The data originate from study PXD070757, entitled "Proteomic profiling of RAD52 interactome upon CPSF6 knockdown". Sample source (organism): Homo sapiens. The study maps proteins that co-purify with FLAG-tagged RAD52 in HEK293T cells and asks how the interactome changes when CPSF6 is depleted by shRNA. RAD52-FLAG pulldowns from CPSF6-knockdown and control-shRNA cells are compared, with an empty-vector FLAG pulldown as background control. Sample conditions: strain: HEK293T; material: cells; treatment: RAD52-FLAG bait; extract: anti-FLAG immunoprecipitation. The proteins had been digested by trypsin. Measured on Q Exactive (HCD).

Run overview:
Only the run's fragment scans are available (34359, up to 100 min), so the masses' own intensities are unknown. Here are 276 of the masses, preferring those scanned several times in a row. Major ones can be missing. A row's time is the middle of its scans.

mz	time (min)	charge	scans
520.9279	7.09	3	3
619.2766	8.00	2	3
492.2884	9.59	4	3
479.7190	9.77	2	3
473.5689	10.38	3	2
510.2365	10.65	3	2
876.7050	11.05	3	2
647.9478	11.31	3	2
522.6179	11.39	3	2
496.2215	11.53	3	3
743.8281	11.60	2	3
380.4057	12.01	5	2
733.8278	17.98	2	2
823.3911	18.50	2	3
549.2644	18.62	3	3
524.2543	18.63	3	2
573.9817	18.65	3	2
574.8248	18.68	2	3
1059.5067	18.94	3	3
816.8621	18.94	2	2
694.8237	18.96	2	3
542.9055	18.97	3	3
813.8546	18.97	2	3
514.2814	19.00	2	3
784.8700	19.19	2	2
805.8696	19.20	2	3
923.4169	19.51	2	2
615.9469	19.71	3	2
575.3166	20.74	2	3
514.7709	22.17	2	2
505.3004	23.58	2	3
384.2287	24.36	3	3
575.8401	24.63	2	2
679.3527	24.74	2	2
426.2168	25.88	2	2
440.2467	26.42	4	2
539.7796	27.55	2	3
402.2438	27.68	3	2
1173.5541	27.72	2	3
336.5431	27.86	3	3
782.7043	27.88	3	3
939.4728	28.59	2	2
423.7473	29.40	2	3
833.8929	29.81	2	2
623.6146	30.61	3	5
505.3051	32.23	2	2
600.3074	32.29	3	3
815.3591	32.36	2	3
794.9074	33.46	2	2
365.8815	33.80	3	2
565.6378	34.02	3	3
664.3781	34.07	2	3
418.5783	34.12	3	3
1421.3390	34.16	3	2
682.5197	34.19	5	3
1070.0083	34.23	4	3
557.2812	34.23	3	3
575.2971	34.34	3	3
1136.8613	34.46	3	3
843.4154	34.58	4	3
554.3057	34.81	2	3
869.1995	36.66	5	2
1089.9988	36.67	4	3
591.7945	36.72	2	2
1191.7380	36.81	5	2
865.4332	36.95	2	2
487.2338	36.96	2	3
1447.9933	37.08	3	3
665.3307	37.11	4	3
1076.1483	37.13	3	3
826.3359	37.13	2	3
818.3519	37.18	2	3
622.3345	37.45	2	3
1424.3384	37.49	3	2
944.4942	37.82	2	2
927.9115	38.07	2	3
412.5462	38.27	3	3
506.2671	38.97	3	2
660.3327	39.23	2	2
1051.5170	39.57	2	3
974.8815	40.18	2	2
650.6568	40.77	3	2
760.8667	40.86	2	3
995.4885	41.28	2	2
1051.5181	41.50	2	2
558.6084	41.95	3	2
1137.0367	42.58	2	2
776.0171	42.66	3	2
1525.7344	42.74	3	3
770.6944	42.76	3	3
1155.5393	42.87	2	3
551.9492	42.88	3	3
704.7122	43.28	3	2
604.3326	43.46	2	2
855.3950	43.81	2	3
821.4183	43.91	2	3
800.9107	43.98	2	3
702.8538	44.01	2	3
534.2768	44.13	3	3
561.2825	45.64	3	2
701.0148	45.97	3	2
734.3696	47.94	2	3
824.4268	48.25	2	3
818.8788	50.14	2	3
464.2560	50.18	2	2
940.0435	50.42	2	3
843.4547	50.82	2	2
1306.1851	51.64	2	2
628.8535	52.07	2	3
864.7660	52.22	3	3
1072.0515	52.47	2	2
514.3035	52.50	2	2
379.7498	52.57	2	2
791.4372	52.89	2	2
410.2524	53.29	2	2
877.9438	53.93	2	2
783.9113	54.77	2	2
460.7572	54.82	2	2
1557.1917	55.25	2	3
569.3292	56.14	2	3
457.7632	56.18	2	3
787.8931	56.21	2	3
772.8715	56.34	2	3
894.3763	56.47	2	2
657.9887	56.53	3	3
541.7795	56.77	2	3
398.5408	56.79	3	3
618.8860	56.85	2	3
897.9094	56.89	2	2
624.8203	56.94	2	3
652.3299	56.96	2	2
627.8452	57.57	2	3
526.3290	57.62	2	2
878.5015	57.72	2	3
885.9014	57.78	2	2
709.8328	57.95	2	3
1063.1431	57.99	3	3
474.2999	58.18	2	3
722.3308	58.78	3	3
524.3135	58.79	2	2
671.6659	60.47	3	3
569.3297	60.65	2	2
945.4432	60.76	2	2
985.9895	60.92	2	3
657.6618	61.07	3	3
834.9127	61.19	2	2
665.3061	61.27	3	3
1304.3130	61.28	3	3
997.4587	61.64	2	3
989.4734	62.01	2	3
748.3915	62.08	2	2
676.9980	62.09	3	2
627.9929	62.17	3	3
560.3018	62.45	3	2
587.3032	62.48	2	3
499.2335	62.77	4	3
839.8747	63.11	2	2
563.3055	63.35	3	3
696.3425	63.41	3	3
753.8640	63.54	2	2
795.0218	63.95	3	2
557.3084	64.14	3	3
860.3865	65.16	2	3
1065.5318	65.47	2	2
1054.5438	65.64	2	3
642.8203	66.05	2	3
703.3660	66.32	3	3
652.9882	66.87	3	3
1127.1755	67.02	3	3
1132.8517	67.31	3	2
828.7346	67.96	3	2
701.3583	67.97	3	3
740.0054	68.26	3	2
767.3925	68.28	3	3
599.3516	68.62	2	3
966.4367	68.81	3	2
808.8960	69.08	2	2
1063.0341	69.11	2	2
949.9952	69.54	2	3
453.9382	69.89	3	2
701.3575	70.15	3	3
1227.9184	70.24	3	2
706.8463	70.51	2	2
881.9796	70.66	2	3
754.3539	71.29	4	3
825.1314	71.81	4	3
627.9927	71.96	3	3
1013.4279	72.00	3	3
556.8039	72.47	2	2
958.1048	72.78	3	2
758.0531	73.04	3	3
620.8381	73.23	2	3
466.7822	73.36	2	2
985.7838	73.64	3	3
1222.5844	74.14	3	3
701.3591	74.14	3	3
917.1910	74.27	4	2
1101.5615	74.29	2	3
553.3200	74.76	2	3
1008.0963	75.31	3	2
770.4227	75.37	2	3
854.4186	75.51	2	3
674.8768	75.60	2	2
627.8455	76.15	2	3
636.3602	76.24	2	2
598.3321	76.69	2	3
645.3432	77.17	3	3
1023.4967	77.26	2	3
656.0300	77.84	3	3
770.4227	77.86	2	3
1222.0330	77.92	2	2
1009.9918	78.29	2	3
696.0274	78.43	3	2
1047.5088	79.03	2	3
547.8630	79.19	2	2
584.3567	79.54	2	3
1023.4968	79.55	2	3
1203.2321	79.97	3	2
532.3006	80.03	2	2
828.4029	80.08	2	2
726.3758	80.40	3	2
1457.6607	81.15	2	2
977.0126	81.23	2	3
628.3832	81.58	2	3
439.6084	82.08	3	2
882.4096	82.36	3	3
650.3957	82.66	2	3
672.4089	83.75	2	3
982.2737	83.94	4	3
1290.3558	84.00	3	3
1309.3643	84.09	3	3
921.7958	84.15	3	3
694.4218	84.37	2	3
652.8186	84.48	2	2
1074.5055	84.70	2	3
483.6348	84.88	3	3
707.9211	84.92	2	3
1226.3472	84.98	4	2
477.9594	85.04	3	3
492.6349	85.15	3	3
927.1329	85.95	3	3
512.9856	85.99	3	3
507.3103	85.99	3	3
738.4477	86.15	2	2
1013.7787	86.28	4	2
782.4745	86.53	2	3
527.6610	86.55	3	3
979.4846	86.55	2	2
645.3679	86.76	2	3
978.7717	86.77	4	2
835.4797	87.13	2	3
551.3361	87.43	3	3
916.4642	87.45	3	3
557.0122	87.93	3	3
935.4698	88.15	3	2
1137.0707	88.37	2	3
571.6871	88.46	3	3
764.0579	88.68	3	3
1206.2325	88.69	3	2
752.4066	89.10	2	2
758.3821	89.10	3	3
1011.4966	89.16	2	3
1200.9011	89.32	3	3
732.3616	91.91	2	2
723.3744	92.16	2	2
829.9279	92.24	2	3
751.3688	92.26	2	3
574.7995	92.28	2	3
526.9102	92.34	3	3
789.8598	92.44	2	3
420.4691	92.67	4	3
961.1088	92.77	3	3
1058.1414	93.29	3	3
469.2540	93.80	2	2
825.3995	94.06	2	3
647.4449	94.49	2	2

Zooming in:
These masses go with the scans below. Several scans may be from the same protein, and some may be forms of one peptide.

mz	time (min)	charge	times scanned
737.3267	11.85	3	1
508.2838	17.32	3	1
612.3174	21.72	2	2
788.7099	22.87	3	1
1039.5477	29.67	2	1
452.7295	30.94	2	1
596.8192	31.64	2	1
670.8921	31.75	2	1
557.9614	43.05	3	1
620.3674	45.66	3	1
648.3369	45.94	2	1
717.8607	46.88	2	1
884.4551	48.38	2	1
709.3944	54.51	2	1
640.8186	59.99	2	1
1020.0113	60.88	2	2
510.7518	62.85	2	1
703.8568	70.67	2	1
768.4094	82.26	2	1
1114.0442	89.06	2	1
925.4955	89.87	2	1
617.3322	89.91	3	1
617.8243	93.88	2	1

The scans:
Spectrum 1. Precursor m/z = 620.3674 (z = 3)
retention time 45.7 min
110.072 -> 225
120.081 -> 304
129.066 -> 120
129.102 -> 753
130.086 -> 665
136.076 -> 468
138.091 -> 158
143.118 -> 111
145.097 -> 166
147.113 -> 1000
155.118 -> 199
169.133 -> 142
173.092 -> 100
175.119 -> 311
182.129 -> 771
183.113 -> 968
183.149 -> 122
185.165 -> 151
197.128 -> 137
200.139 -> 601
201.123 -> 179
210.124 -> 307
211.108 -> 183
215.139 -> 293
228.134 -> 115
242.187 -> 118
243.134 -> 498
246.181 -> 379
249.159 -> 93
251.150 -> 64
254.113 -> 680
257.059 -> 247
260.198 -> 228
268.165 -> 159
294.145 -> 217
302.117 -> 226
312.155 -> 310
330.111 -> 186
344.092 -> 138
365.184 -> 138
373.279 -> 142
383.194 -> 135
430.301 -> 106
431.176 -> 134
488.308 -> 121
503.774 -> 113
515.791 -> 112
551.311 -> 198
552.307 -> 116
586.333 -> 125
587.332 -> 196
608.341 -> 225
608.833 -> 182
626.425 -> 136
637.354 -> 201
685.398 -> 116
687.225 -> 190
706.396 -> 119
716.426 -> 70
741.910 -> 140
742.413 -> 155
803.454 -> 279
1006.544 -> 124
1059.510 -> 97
Fragment matches: y1+ +K = 147.113 | y2+ +V = 246.181 | y4+ +AI = 430.301 | y6+ +PV = 626.425 | b2+ +QV = 228.134 | y1-H2O+ = 129.102 | y1-NH3+ = 130.086 | b2-H2O+ = 210.124 | b2-NH3+ = 211.108 | b3-NH3+ = 312.155 | b4-NH3+ = 383.194 | b10-NH3++ = 551.311 | b13-H2O++ = 706.396 | b14-H2O++ = 741.910 | a2+ = 200.139 | internal PVA = 268.165 | immonium H = 110.072 | b14-H2O++ isotope = 742.413
Top hit: QVTAAQLHLRDPVAIVK [90%]
Protein: Large ribosomal subunit protein uL13m (MRPL13, Q9BYD1)

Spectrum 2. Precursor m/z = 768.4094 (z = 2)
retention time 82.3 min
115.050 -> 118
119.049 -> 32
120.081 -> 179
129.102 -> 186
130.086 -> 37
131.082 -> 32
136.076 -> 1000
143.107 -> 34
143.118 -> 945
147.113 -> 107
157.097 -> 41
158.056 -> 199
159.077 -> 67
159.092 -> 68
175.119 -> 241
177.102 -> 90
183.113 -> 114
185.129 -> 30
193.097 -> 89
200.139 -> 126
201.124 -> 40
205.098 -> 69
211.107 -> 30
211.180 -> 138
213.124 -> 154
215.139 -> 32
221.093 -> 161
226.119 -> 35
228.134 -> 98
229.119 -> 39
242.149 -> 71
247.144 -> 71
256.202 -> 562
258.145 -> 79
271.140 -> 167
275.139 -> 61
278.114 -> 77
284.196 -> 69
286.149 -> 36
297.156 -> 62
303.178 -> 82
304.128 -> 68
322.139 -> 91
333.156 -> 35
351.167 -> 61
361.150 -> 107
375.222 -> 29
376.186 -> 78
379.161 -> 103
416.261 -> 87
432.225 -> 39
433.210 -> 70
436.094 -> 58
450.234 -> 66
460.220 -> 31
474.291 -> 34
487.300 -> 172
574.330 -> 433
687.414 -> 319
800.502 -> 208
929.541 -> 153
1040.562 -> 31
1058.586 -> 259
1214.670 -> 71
Fragment matches: y1+ +R = 175.119 | y2+ +Q = 303.178 | y3+ +L = 416.261 | y4+ +A = 487.300 | y5+ +S = 574.330 | y6+ +I = 687.414 | y7+ +L = 800.502 | y8+ +E = 929.541 | y9+ +E = 1058.586 | y11+ +GV = 1214.670 | b2+ +TG = 159.077 | b3+ +Y = 322.139 | b4+ +G = 379.161 | y2-NH3+ = 286.149 | b3-H2O+ = 304.128 | b4-H2O+ = 361.150 | b5-H2O+ = 460.220 | a2+ = 131.082 | a4+ = 351.167 | internal GV-CO = 129.102 | internal GV = 157.097 | internal IS-H2O = 183.113 | internal AL = 185.129 | internal GY-CO = 193.097 | internal IS = 201.124 | internal VE-H2O = 211.107 | internal GY = 221.093 | internal VE = 229.119 | internal LQ = 242.149 | internal GYG = 278.114 | immonium Y = 136.076
Top hit: TGYGVEELISALQR [99%]
Protein: Nitric oxide-associated protein 1 (NOA1, Q8NC60)

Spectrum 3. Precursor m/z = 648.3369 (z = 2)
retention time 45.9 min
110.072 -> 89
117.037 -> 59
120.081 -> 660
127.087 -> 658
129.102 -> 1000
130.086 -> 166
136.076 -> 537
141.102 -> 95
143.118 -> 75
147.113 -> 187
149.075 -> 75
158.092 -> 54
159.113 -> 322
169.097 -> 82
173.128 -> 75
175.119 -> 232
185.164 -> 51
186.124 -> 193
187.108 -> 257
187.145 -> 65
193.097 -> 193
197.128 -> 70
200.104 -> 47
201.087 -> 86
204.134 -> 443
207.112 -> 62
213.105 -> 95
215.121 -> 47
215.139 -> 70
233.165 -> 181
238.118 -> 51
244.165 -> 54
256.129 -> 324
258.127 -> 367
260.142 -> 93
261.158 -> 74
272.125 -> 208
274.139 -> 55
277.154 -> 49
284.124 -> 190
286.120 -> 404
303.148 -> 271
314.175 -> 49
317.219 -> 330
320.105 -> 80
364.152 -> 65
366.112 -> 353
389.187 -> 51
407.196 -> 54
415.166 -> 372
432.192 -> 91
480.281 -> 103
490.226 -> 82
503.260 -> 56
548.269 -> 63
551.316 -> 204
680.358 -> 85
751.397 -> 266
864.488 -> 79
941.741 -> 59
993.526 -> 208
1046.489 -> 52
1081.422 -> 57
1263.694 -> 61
Fragment matches: y1+ +K = 147.113 | y2+ +G = 204.134 | y3+ +L = 317.219 | y4+ +Y = 480.281 | y5+ +A = 551.316 | y6+ +E = 680.358 | y7+ +A = 751.397 | y8+ +I = 864.488 | y9+ +E = 993.526 | b2+ +[+43.0058]-MK = 303.148 | b3+ +E = 432.192 | b8++ = 490.226 | y1-H2O+ = 129.102 | y1-NH3+ = 130.086 | y2-H2O+ = 186.124 | y2-NH3+ = 187.108 | b2-NH3+ = 286.120 | b3-NH3+ = 415.166 | internal AEA = 272.125 | internal EAY = 364.152 | immonium Y = 136.076
Top hit: [+43.0058]-MKEIAEAYLGK [80%]; else MK[+43.0058]EIAEAYLGK [5%]; else something unlisted [15%]
The peaks do not settle the modification site.
Protein: Heat shock cognate 71 kDa protein (HSPA8, P11142)

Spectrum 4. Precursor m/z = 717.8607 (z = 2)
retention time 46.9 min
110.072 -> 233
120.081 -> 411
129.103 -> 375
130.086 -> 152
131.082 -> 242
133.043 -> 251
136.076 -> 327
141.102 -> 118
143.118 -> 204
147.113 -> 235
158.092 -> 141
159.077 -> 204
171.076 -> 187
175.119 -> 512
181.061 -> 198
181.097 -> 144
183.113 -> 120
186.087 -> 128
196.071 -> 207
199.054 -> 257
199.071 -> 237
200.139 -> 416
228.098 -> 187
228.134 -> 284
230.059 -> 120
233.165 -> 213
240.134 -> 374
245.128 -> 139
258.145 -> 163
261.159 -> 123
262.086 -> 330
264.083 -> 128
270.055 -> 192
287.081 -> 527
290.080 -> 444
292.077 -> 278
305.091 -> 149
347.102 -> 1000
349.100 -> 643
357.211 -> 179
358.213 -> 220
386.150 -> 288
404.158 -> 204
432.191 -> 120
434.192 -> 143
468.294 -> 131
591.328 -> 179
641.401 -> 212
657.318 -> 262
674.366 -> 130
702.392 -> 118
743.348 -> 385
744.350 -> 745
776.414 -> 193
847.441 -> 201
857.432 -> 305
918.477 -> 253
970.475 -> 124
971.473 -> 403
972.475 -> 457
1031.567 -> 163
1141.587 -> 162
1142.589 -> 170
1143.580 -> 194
Fragment matches: y1+ +R = 175.119 | y5+ = 591.328 | y7+ +AN = 776.414 | y8+ +A = 847.441 | y9+ +A = 918.477 | y10+ +L = 1031.567 | b2+ +[+57.0215]-C[+57.0215]S = 305.091 | b3+ +V = 404.158 | y1-NH3+ = 158.092 | b2-H2O+ = 287.081 | b3-H2O+ = 386.150 | immonium C(cam) = 133.043 | immonium Y = 136.076
Top hit: [+57.0215]-C[+57.0215]SVLAAANPVYGR [70%]; else something unlisted [30%]
Protein: DNA replication licensing factor MCM3 (MCM3, P25205), if the peptide is right

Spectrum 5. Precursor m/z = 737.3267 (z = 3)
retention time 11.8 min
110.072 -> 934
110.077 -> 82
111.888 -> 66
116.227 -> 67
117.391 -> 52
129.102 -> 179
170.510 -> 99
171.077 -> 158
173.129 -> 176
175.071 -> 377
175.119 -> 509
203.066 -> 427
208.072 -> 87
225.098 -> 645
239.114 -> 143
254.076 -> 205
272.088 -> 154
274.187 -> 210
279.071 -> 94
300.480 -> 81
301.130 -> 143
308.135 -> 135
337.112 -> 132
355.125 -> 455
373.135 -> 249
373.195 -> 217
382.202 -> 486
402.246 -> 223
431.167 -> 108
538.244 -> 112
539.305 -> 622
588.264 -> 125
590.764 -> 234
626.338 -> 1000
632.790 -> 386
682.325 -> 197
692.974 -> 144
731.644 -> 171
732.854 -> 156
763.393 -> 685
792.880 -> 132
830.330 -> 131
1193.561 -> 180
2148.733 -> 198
Fragment matches: y1+ +R = 175.119 | y2+ +V = 274.187 | y3+ +Q = 402.246 | y4+ +H = 539.305 | y5+ +S = 626.338 | y6+ +H = 763.393 | y6++ = 382.202 | y13++ = 632.790 | y14++ +V = 682.325 | y15++ +T = 732.854 | b2+ +DS = 203.066 | y6-H2O++ = 373.195 | y12-H2O++ = 588.264 | b3-H2O+ = 272.088 | b4-H2O+ = 373.135 | a2+ = 175.071 | parent-NH3+++ = 731.644 | internal SH = 225.098 | internal HT = 239.114 | immonium H = 110.072
Top hit: DSSTMSHTVAGGGSGDHSHQVR [99%]
Protein: Protein kinase C iota type (PRKCI, P41743)

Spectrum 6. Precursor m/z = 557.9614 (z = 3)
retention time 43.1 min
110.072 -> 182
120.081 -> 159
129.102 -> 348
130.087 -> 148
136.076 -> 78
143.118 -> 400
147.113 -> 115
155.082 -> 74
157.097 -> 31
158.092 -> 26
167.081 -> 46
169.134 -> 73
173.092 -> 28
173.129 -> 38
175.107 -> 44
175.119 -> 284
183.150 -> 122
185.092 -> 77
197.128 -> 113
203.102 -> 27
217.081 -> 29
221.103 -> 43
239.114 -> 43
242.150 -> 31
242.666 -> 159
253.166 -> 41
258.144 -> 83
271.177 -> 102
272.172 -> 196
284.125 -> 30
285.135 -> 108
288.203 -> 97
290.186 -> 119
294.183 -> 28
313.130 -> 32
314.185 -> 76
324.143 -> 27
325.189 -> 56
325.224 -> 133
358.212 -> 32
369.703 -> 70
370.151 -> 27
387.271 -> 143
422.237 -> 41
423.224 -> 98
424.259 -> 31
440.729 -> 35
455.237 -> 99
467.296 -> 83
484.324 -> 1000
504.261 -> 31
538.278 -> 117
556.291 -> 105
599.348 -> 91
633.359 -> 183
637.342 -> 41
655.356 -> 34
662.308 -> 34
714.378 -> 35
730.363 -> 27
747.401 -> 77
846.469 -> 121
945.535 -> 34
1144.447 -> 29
Fragment matches: y1+ +R = 175.119 | y2+ +I = 288.203 | y3+ +V = 387.271 | y4+ +P = 484.324 | y4++ = 242.666 | y5+ +D = 599.348 | y6+ +D = 714.378 | b3+ +[+57.0215]-IFH = 455.237 | b4+ +T = 556.291 | b5+ +V = 655.356 | y1-NH3+ = 158.092 | y2-NH3+ = 271.177 | y4-NH3+ = 467.296 | b4-H2O+ = 538.278 | b5-H2O+ = 637.342 | b6-H2O++ = 369.703 | a1+ = 143.118 | a2+ = 290.186 | internal PV-CO = 169.134 | internal TT-CO = 175.107 | internal TT-H2O = 185.092 | internal PV = 197.128 | internal TT = 203.102 | internal TD = 217.081 | internal HT-H2O = 221.103 | internal HT = 239.114 | internal FH = 285.135 | immonium H = 110.072 | immonium F = 120.081
Top hit: [+57.0215]-IFHTVTTTDDPVIR [65%]; else IFH[+57.0215]TVTTTDDPVIR [5%]; else something unlisted [30%]
The peaks do not settle the modification site.
Protein: Eukaryotic translation initiation factor 3 subunit D (EIF3D, O15371), if the peptide is right

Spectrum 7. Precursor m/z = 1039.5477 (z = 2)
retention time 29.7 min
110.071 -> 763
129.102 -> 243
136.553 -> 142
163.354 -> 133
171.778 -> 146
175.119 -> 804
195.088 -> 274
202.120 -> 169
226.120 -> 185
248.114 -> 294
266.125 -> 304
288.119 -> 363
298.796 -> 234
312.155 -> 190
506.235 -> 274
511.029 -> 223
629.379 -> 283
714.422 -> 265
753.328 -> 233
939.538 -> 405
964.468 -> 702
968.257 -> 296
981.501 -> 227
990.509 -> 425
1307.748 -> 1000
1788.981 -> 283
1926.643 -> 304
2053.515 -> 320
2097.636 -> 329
Fragment matches: y1+ +R = 175.119 | y8+ = 714.422 | y10+ +PQ = 939.538 | y14+ = 1307.748 | b2+ +HG = 195.088 | b3+ +A = 266.125 | b10+ = 981.501 | b3-H2O+ = 248.114 | internal PQ = 226.120 | internal PSPSH = 506.235 | immonium H = 110.071
Top hit: HGAPSPSHPISAPQAAAAAALR [90%]
Protein: Nuclear pore complex protein Nup214 (NUP214, P35658)

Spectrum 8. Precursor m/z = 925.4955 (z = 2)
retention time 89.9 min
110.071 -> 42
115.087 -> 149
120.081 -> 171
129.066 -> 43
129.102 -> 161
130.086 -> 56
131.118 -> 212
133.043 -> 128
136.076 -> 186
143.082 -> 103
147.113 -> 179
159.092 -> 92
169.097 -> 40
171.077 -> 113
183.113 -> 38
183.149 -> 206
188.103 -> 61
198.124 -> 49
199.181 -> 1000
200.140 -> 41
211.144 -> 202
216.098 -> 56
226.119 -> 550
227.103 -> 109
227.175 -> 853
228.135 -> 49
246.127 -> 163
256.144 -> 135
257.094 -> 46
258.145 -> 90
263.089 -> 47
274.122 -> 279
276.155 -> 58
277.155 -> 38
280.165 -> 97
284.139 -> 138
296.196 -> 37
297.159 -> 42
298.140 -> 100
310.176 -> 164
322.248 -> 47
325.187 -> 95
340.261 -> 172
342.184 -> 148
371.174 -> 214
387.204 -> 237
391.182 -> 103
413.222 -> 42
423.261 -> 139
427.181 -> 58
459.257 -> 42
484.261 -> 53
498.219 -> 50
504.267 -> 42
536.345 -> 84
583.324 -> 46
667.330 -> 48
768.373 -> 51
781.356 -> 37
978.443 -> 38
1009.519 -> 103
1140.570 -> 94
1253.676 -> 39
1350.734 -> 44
Fragment matches: y1+ +K = 147.113 | y2+ +E = 276.155 | y3+ +D = 391.182 | y4+ +I = 504.267 | y5+ +Y = 667.330 | y6+ +T = 768.373 | y9+ +AAV = 1009.519 | y10+ +M = 1140.570 | b2+ +LI = 227.175 | b3+ +L = 340.261 | y1-H2O+ = 129.102 | y1-NH3+ = 130.086 | y2-H2O+ = 258.145 | b3-H2O+ = 322.248 | a2+ = 199.181 | internal MAA = 274.122 | internal PLM = 342.184 | internal LC[+57.0215]P = 371.174 | internal ILC[+57.0215] = 387.204 | internal PLMA = 413.222 | internal ILC[+57.0215]P = 484.261 | internal PLMAAV = 583.324 | immonium C(cam) = 133.043 | immonium Y = 136.076
Top hit: LILC[+57.0215]PLMAAVTYIDEK [99%]
Protein: Serine/threonine-protein kinase PLK1 (PLK1, P53350)

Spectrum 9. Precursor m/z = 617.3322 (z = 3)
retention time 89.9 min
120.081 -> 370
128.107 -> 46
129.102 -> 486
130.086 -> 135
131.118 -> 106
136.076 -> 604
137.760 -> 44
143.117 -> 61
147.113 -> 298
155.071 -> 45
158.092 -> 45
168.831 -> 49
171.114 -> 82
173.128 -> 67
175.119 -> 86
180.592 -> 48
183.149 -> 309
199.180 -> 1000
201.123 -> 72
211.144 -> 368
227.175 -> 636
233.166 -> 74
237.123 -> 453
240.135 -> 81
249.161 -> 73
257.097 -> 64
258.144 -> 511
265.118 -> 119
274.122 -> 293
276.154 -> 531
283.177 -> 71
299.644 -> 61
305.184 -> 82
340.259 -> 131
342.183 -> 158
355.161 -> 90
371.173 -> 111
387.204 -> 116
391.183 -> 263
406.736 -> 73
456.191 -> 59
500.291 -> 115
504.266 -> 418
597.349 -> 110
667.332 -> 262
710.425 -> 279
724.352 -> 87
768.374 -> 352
The same neutral mass as scan 8, at another charge and at about the same time. Shared peaks include scan 8's b2+, b3+, y1+, y2+, y3+, y4+, y5+ and y6+.
Fragment matches: y1+ +K = 147.113 | y2+ +E = 276.154 | y3+ +D = 391.183 | y4+ +I = 504.266 | y5+ +Y = 667.332 | y6+ +T = 768.374 | b2+ +LI = 227.175 | b3+ +L = 340.259 | b4+ +C[+57.0215] = 500.291 | b5+ +P = 597.349 | b6+ +L = 710.425 | y1-H2O+ = 129.102 | y1-NH3+ = 130.086 | y2-H2O+ = 258.144 | a2+ = 199.180 | internal AV-CO = 143.117 | internal AV = 171.114 | internal VT-CO = 173.128 | internal PL-CO = 183.149 | internal VT = 201.123 | internal PL = 211.144 | internal TY-CO = 237.123 | internal TY = 265.118 | internal LC[+57.0215] = 274.122 | internal PLM = 342.183 | internal LC[+57.0215]P = 371.173 | internal ILC[+57.0215] = 387.204 | immonium Y = 136.076
Top hit: LILC[+57.0215]PLMAAVTYIDEK [99%]
Protein: Serine/threonine-protein kinase PLK1 (PLK1, P53350)

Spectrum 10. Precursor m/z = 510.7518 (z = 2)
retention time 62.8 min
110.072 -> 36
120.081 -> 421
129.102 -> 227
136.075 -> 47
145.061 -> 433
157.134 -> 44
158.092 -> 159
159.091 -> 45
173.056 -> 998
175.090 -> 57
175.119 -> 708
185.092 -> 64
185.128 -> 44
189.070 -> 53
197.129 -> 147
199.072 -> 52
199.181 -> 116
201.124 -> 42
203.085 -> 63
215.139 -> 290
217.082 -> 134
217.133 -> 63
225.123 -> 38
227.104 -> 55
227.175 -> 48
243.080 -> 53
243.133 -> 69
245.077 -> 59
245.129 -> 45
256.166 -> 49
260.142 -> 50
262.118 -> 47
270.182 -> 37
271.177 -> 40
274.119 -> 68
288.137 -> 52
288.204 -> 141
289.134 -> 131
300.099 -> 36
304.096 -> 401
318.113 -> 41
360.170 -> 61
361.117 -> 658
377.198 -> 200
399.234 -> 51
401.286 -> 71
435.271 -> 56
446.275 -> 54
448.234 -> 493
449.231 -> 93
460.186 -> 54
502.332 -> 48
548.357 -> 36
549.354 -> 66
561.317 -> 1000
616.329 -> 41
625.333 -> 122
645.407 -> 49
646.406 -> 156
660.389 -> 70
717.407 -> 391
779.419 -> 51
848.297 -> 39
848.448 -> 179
Fragment matches: y1+ +R = 175.119 | y3+ +AM = 377.198 | y4+ +A = 448.234 | y5+ +I = 561.317 | y6+ +V = 660.389 | y7+ +G = 717.407 | y8+ +M = 848.448 | b1+ +[+43.0058]-E = 173.056 | b2+ +M = 304.096 | b3+ +G = 361.117 | b4+ +V = 460.186 | y1-NH3+ = 158.092 | y2-NH3+ = 289.134 | y3-NH3+ = 360.170 | a1+ = 145.061 | internal IA-CO = 157.134 | internal AM-CO = 175.090 | internal IA = 185.128 | internal MG = 189.070 | internal AM = 203.085 | internal IAA = 256.166 | internal GVI = 270.182 | internal MGV = 288.137
Top hit: [+43.0058]-EMGVIAAMR [90%]
Protein: Cold shock domain-containing protein E1 (CSDE1, O75534)

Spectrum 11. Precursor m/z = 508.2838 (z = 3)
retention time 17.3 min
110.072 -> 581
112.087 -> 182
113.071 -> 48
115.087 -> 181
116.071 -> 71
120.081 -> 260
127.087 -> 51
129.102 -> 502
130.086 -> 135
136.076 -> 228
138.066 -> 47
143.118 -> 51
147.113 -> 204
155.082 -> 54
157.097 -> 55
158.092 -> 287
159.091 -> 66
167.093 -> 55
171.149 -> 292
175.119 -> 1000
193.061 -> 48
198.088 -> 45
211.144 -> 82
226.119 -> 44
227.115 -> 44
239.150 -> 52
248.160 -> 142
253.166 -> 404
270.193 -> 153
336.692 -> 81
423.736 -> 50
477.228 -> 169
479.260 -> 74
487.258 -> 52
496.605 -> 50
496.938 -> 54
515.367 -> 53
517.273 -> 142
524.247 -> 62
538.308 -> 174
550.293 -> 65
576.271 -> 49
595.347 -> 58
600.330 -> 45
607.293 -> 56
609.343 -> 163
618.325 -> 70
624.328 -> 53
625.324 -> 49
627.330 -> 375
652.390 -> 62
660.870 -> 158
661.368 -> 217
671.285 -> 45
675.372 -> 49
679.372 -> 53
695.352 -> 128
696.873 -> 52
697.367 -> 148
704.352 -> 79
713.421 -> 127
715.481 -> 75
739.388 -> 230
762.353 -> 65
Fragment matches: y1+ +R = 175.119 | y5+ = 477.228 | y8+ +GGL = 704.352 | y12++ = 550.293 | y14++ +GP = 627.330 | b2+ +LR = 270.193 | b6+ = 538.308 | b14++ = 609.343 | y1-NH3+ = 158.092 | y15-NH3++ = 696.873 | b2-NH3+ = 253.166 | b2-NH3++ = 127.087 | immonium R-NH3 = 112.087
Top hit: LRGPGGPR[+28.0313]GGLGGGMR [40%]; else something unlisted [60%]
Protein: Ras GTPase-activating protein-binding protein 1 (G3BP1, Q13283), if the peptide is right

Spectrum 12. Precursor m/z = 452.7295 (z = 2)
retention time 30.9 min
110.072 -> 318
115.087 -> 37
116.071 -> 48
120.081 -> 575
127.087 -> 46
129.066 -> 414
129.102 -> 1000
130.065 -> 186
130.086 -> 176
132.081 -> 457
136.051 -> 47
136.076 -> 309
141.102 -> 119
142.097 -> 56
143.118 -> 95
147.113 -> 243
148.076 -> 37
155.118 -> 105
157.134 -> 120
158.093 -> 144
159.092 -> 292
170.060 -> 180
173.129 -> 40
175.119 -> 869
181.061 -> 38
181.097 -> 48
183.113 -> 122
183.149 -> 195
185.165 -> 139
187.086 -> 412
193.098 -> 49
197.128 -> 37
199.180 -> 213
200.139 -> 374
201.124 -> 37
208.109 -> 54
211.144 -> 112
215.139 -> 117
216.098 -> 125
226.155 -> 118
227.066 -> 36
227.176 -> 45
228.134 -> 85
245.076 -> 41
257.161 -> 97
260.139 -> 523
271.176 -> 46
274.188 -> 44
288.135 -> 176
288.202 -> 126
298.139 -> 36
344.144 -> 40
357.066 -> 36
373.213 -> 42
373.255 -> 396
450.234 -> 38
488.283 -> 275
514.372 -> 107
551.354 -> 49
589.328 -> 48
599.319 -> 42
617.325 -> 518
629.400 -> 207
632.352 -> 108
Fragment matches: y1+ +R = 175.119 | y2+ +V = 274.188 | y3+ +V = 373.255 | y4+ +D = 488.283 | y5+ +E = 617.325 | b2+ +TW = 288.135 | y1-NH3+ = 158.093 | y2-NH3+ = 257.161 | y5-H2O+ = 599.319 | a2+ = 260.139 | internal EDV = 344.144 | immonium W = 159.092
Top hit: TWEDVVR [98%]
Protein: Paraneoplastic antigen-like protein 8A (PNMA8A, Q86V59)

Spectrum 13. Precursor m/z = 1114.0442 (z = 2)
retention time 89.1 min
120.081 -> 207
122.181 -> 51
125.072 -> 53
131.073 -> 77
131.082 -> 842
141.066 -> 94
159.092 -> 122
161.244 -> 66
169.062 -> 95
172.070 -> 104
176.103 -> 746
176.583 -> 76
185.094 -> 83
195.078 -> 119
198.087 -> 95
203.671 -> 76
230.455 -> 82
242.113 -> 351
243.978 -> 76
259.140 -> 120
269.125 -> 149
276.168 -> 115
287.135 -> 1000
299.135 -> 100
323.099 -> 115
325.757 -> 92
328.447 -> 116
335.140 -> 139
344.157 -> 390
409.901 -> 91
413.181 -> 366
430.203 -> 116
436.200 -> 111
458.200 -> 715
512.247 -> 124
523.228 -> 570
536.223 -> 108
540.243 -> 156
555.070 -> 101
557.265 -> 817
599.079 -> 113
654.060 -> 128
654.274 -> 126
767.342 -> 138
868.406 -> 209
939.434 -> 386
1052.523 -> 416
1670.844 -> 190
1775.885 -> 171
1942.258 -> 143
Fragment matches: y2+ +TR = 276.168 | y3+ +C[+57.0215] = 436.200 | y4+ +S = 523.228 | y5+ +M = 654.274 | y6+ +L = 767.342 | y7+ +T = 868.406 | y8+ +A = 939.434 | y9+ +L = 1052.523 | y15+ = 1670.844 | b2+ +[+57.0215]-TQ = 287.135 | b3+ +G = 344.157 | b4+ +N = 458.200 | b5+ +V = 557.265 | b2-H2O+ = 269.125 | b5-NH3+ = 540.243 | a1+ = 131.082 | a2+ = 259.140 | a4+ = 430.203 | internal GN = 172.070 | immonium F = 120.081
Top hit: [+57.0215]-TQGNVFATDAILATLMSC[+57.0215]TR [75%]; else something unlisted [25%]
Protein: Eukaryotic translation initiation factor 3 subunit D (EIF3D, O15371), if the peptide is right

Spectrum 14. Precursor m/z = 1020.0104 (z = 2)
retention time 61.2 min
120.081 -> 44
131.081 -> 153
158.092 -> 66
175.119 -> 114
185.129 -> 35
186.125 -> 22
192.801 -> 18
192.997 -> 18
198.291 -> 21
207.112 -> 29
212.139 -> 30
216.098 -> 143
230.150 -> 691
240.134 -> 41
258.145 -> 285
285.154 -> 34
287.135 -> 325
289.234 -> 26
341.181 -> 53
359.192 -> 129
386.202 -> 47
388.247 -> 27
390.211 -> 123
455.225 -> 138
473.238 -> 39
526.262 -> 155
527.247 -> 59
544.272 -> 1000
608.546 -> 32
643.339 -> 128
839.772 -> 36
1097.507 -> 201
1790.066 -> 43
Fragment matches: y1+ +R = 175.119 | y3+ +SQ = 390.211 | y9+ = 1097.507 | b2+ +[+57.0215]-TV = 258.145 | b3+ +T = 359.192 | b4+ +N = 473.238 | b5+ +A = 544.272 | b6+ +V = 643.339 | y1-NH3+ = 158.092 | b2-H2O+ = 240.134 | b3-H2O+ = 341.181 | b4-H2O+ = 455.225 | b5-H2O+ = 526.262 | b5-NH3+ = 527.247 | a1+ = 131.081 | a2+ = 230.150 | internal TN = 216.098 | internal NAV = 285.154 | internal TNA = 287.135 | internal VTNA = 386.202 | immonium F = 120.081
Top hit: [+57.0215]-TVTNAVVTVPAYFNDSQR [40%]; else something unlisted [60%]
Protein: Heat shock cognate 71 kDa protein (HSPA8, P11142), if the peptide is right

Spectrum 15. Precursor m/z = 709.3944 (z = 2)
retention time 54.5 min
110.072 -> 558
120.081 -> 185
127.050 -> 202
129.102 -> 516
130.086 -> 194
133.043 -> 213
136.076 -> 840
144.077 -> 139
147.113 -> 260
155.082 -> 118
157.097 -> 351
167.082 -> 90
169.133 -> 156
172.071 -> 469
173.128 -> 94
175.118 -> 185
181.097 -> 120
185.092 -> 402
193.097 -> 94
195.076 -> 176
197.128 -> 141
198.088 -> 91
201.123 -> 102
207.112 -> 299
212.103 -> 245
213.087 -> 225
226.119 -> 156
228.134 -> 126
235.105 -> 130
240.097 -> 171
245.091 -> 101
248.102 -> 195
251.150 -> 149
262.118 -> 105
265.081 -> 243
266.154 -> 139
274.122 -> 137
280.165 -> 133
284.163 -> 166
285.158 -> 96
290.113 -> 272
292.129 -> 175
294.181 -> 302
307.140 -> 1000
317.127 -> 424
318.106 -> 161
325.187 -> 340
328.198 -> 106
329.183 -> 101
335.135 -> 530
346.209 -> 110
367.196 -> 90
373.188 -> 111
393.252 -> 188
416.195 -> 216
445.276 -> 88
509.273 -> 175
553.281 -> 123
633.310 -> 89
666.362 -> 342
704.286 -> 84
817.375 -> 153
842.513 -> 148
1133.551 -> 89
Fragment matches: y1+ +K = 147.113 | y3+ +QA = 346.209 | y4+ +V = 445.276 | y7++ +INL = 393.252 | y8+ +G = 842.513 | b1+ +[+57.0215]-N = 172.071 | b2+ +Y = 335.135 | y1-H2O+ = 129.102 | y1-NH3+ = 130.086 | y2-NH3+ = 201.123 | y3-H2O+ = 328.198 | y3-NH3+ = 329.183 | b2-H2O+ = 317.127 | b2-NH3+ = 318.106 | a1+ = 144.077 | a2+ = 307.140 | internal GIN = 285.158 | immonium Y = 136.076
Top hit: [+57.0215]-NYIQGINLVQAK [90%]
Protein: Large ribosomal subunit protein bL12m (MRPL12, P52815)

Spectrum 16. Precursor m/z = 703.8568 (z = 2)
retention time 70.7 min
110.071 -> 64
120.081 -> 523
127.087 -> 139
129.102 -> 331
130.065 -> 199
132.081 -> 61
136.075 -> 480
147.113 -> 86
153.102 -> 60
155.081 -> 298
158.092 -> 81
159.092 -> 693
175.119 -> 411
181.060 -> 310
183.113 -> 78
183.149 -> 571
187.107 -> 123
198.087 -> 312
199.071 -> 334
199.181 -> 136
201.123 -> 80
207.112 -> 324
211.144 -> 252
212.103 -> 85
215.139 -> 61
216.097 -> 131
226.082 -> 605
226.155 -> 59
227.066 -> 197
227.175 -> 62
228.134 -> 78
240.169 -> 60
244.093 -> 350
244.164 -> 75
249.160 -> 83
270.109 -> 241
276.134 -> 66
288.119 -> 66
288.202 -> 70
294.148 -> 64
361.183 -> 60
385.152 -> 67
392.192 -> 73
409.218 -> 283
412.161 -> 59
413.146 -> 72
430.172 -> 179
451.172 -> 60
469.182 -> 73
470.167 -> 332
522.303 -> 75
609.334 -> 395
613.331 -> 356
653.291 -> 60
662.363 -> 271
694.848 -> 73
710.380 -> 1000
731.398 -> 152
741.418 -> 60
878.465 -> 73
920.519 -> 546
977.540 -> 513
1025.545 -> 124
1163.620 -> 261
Fragment matches: y1+ +R = 175.119 | y3+ +SF = 409.218 | y4+ +I = 522.303 | y5+ +S = 609.334 | y6+ +T = 710.380 | y8+ +PI = 920.519 | y9+ +G = 977.540 | y10+ +W = 1163.620 | b2+ +QD = 244.093 | b3+ +W = 430.172 | y1-NH3+ = 158.092 | y3-NH3+ = 392.192 | b2-H2O+ = 226.082 | b2-NH3+ = 227.066 | b3-H2O+ = 412.161 | b3-NH3+ = 413.146 | b4-H2O+ = 469.182 | b4-NH3+ = 470.167 | a2+ = 216.097 | parent-H2O++ = 694.848 | internal GP-CO = 127.087 | internal GP = 155.081 | internal SI-H2O = 183.113 | internal PI-CO = 183.149 | internal SI = 201.123 | internal PI = 211.144 | internal IT = 215.139 | immonium F = 120.081 | immonium W = 159.092
Top hit: QDWGPITSISFR [99%]
Protein: WD repeat-containing protein 36 (WDR36, Q8NI36)

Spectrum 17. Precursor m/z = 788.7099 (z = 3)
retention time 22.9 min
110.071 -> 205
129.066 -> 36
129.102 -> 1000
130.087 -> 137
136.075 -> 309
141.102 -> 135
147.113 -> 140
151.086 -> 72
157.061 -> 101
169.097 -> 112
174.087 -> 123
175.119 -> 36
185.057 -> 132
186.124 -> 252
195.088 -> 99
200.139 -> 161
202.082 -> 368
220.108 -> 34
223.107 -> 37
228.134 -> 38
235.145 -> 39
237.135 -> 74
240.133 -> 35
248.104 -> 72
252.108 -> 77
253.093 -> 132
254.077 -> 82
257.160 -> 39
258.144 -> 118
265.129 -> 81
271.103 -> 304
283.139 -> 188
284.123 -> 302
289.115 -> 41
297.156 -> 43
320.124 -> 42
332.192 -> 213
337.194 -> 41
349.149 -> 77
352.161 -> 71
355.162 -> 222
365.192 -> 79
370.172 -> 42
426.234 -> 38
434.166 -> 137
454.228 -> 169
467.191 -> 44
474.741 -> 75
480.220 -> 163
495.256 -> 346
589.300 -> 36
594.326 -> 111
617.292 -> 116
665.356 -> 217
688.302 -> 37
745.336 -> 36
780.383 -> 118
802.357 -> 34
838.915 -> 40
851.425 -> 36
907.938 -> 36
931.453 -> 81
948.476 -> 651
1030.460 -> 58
Fragment matches: y1+ +K = 147.113 | y3+ +GQ = 332.192 | y4+ +Y = 495.256 | y5+ +V = 594.326 | y6+ +A = 665.356 | y7+ +D = 780.383 | y8+ +A = 851.425 | y9+ +P = 948.476 | y9++ = 474.741 | y17++ = 838.915 | b2+ +NS = 202.082 | b3+ +S = 289.115 | b6+ +YVH = 688.302 | b7+ +G = 745.336 | b8+ +G = 802.357 | b10+ +LD = 1030.460 | y1-H2O+ = 129.102 | y1-NH3+ = 130.087 | y2-H2O+ = 257.160 | y2-NH3+ = 258.144 | y9-NH3+ = 931.453 | b2-NH3+ = 185.057 | b3-H2O+ = 271.103 | b4-H2O+ = 434.166 | a2+ = 174.087 | internal PA-CO = 141.102 | internal PA = 169.097 | internal GK = 186.124 | internal HG = 195.088 | internal GGL = 228.134 | internal VH = 237.135 | internal HGG = 252.108 | internal PAD = 284.123 | internal YGQ = 349.149 | internal PADA = 355.162 | internal HGGL = 365.192 | internal PADAV = 454.228 | internal PADAVY = 617.292 | immonium H = 110.071 | immonium Y = 136.075
Top hit: NSSYVHGGLDSNGKPADAVYGQK [99%]
Protein: Ras GTPase-activating protein-binding protein 1 (G3BP1, Q13283)

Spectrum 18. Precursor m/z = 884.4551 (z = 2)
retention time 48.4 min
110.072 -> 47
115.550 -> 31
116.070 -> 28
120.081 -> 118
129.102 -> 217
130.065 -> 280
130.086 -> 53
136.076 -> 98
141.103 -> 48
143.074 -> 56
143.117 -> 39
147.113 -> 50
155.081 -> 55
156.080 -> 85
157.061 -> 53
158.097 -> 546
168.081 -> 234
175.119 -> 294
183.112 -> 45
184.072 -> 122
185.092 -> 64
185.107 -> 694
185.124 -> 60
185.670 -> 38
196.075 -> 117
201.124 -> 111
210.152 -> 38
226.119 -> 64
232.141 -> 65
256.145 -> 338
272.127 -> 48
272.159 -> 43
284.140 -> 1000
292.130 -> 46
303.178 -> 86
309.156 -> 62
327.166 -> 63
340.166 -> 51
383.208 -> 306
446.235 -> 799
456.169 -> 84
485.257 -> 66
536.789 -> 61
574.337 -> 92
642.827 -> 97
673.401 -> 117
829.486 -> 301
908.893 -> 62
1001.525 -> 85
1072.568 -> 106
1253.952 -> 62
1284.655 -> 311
Fragment matches: -
Top hit: not identified

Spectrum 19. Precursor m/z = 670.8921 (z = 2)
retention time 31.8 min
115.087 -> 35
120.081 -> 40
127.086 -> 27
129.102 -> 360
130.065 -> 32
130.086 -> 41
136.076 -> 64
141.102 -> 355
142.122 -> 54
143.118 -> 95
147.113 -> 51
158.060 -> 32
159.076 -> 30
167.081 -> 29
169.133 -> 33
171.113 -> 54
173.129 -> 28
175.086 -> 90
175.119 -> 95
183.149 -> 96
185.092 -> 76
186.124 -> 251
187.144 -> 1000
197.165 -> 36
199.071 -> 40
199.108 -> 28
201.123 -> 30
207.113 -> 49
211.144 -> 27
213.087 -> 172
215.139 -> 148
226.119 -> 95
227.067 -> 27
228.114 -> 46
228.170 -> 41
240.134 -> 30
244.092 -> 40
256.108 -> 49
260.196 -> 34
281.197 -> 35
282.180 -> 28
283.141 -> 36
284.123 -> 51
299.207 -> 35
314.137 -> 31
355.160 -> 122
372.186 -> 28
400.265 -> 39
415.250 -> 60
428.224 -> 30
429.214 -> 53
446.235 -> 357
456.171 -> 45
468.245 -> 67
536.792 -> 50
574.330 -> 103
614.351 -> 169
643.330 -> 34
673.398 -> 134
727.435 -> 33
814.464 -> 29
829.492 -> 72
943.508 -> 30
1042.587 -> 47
Fragment matches: y1+ +K = 147.113 | y2+ +I = 260.196 | y7+ = 814.464 | y8+ +E = 943.508 | b2+ +K[+57.0215]L = 299.207 | b5+ +VES = 614.351 | b6+ +L = 727.435 | y1-H2O+ = 129.102 | y1-NH3+ = 130.086 | b2-H2O+ = 281.197 | b2-NH3+ = 282.180
Top hit: K[+57.0215]LVESLPQEIK [20%]; else [+57.0215]-KLVESLPQEIK [15%]; else something unlisted [65%]
The peaks do not settle the modification site.
Protein: Large ribosomal subunit protein bL12m (MRPL12, P52815), if the peptide is right

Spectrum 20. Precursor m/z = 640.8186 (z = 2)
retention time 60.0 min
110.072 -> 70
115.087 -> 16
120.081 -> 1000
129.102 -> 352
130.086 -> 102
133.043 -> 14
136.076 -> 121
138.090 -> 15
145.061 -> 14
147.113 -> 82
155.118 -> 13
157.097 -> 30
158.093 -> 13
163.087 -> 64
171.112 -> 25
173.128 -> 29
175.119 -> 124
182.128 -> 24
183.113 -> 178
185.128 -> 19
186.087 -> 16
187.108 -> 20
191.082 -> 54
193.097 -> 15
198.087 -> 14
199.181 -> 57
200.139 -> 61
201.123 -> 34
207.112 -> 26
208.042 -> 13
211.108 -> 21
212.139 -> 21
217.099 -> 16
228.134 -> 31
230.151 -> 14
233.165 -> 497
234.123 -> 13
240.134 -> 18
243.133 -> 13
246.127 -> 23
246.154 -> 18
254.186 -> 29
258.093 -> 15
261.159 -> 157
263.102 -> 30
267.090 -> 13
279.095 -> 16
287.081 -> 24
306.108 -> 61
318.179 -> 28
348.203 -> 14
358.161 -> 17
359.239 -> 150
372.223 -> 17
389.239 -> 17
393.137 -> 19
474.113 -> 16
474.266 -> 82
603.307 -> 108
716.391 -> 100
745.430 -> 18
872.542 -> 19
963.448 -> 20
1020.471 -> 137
Fragment matches: y1+ +R = 175.119 | y2+ +A = 246.154 | y3+ +L = 359.239 | y4+ +D = 474.266 | y5+ +E = 603.307 | y6+ +L = 716.391 | y8+ +SC[+57.0215] = 963.448 | y9+ +G = 1020.471 | b2+ +FL = 261.159 | b3+ +G = 318.179 | y1-NH3+ = 158.093 | a2+ = 233.165 | internal GS = 145.061 | internal LG = 171.112 | internal LA = 185.128 | internal LE = 243.133 | internal LED = 358.161 | immonium F = 120.081 | immonium C(cam) = 133.043
Top hit: FLGSC[+57.0215]LEDLAR [99%]
Protein: Zinc finger CCHC domain-containing protein 2 (ZCCHC2, Q9C0B9)

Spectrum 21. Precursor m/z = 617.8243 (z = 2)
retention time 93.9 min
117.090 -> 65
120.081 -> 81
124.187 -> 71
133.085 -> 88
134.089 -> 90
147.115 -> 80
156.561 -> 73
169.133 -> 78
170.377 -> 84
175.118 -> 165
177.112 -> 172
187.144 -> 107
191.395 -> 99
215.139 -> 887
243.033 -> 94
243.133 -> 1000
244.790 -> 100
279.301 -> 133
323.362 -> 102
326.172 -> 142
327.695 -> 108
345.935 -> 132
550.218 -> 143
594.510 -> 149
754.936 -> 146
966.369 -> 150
Fragment matches: -
Top hit: unidentified

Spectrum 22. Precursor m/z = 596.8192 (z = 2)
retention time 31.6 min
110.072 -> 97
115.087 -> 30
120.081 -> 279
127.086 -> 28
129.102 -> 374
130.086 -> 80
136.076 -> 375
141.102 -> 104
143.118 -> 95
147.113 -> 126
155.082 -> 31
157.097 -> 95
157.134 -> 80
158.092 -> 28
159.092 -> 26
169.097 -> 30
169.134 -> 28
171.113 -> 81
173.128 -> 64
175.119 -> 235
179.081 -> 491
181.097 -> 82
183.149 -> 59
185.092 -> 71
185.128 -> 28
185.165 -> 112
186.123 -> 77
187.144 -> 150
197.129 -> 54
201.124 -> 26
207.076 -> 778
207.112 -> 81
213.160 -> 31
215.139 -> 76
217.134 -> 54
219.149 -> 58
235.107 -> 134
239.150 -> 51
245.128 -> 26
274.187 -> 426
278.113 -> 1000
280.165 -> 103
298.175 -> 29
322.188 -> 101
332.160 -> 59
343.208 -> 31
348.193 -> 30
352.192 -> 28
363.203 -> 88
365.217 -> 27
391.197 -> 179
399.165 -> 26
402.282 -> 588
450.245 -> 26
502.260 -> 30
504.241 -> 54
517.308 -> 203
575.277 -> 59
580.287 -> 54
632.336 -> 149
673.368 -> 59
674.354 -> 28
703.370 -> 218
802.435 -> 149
Fragment matches: y1+ +R = 175.119 | y3+ +SE = 391.197 | b4+ = 504.241 | b5+ +K = 632.336 | b6+ +A = 703.370 | b6++ = 352.192 | b7+ +V = 802.435 | y1-NH3+ = 158.092 | y8-H2O++ = 450.245
Top hit: KM[+15.9949]LDKAVSER [85%]; else something unlisted [15%]
Protein: Histone acetyltransferase p300 (EP300, Q09472)

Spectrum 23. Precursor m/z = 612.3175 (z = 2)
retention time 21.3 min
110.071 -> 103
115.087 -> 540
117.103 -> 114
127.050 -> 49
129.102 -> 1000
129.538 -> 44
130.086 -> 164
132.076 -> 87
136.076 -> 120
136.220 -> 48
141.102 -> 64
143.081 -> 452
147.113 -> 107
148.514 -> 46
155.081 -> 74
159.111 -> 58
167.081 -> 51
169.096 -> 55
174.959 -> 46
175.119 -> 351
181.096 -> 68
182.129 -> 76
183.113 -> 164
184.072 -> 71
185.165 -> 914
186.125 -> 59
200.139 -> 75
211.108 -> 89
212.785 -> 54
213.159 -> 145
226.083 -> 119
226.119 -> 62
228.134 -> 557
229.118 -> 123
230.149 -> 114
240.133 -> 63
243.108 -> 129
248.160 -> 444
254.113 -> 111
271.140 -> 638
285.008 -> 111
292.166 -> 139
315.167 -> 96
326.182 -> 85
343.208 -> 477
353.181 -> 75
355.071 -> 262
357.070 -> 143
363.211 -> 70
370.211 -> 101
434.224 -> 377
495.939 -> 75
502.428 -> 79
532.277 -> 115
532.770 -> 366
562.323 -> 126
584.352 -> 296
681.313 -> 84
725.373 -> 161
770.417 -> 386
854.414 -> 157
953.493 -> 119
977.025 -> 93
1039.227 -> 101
Fragment matches: y1+ +K = 147.113 | y2+ +T = 248.160 | y4+ +GE = 434.224 | y5+ +K = 562.323 | y8+ +VEY = 953.493 | b1+ +[+43.0058]-V = 143.081 | b2+ +Q = 271.140 | b3+ +V = 370.211 | y1-H2O+ = 129.102 | y1-NH3+ = 130.086 | y2-H2O+ = 230.149 | y9-H2O++ = 532.277 | y9-NH3++ = 532.770 | b2-NH3+ = 254.113 | b3-NH3+ = 353.181 | a1+ = 115.087 | internal KGE = 315.167 | immonium Y = 136.076
Top hit: [+43.0058]-VQVEYKGETK [85%]; else something unlisted [15%]
Protein: Heat shock cognate 71 kDa protein (HSPA8, P11142) (or a close relative)

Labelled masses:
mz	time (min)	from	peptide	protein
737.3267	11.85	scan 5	DSSTMSHTVAGGGSGDHSHQVR	PRKCI
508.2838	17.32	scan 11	LRGPGGPR[+28.0313]GGLGGGMR (only a guess)	G3BP1, if the peptide is right
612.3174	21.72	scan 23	[+43.0058]-VQVEYKGETK	HSPA8 (or a close relative)
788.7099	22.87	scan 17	NSSYVHGGLDSNGKPADAVYGQK	G3BP1
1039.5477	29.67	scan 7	HGAPSPSHPISAPQAAAAAALR	NUP214
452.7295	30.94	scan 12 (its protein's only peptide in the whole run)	TWEDVVR	PNMA8A (rests on one peptide)
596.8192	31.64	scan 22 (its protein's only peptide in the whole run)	KM[+15.9949]LDKAVSER	EP300 (rests on one peptide)
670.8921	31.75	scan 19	K[+57.0215]LVESLPQEIK (only a guess)	MRPL12, if the peptide is right
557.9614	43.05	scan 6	[+57.0215]-IFHTVTTTDDPVIR (uncertain)	EIF3D, if the peptide is right
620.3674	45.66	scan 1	QVTAAQLHLRDPVAIVK	MRPL13
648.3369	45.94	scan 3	[+43.0058]-MKEIAEAYLGK (site uncertain)	HSPA8
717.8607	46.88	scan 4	[+57.0215]-C[+57.0215]SVLAAANPVYGR (uncertain)	MCM3, if the peptide is right
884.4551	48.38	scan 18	not assigned	-
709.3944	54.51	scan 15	[+57.0215]-NYIQGINLVQAK	MRPL12
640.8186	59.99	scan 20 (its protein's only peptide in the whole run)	FLGSC[+57.0215]LEDLAR	ZCCHC2 (rests on one peptide)
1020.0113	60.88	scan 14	[+57.0215]-TVTNAVVTVPAYFNDSQR (only a guess)	HSPA8, if the peptide is right
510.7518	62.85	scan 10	[+43.0058]-EMGVIAAMR	CSDE1
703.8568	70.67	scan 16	QDWGPITSISFR	WDR36
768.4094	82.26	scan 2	TGYGVEELISALQR	NOA1
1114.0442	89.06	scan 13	[+57.0215]-TQGNVFATDAILATLMSC[+57.0215]TR (uncertain)	EIF3D, if the peptide is right
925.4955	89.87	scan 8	LILC[+57.0215]PLMAAVTYIDEK	PLK1
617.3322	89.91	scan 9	LILC[+57.0215]PLMAAVTYIDEK	PLK1
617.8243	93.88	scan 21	not assigned	-

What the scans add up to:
- Scans 3 and 23: 2 peptides of Heat shock cognate 71 kDa protein (HSPA8, P11142). These scans cover residues 103-112 and 127-137 of its 646 residues. 1 of the peptides could also come from a close relative. Scan 14 may belong here too.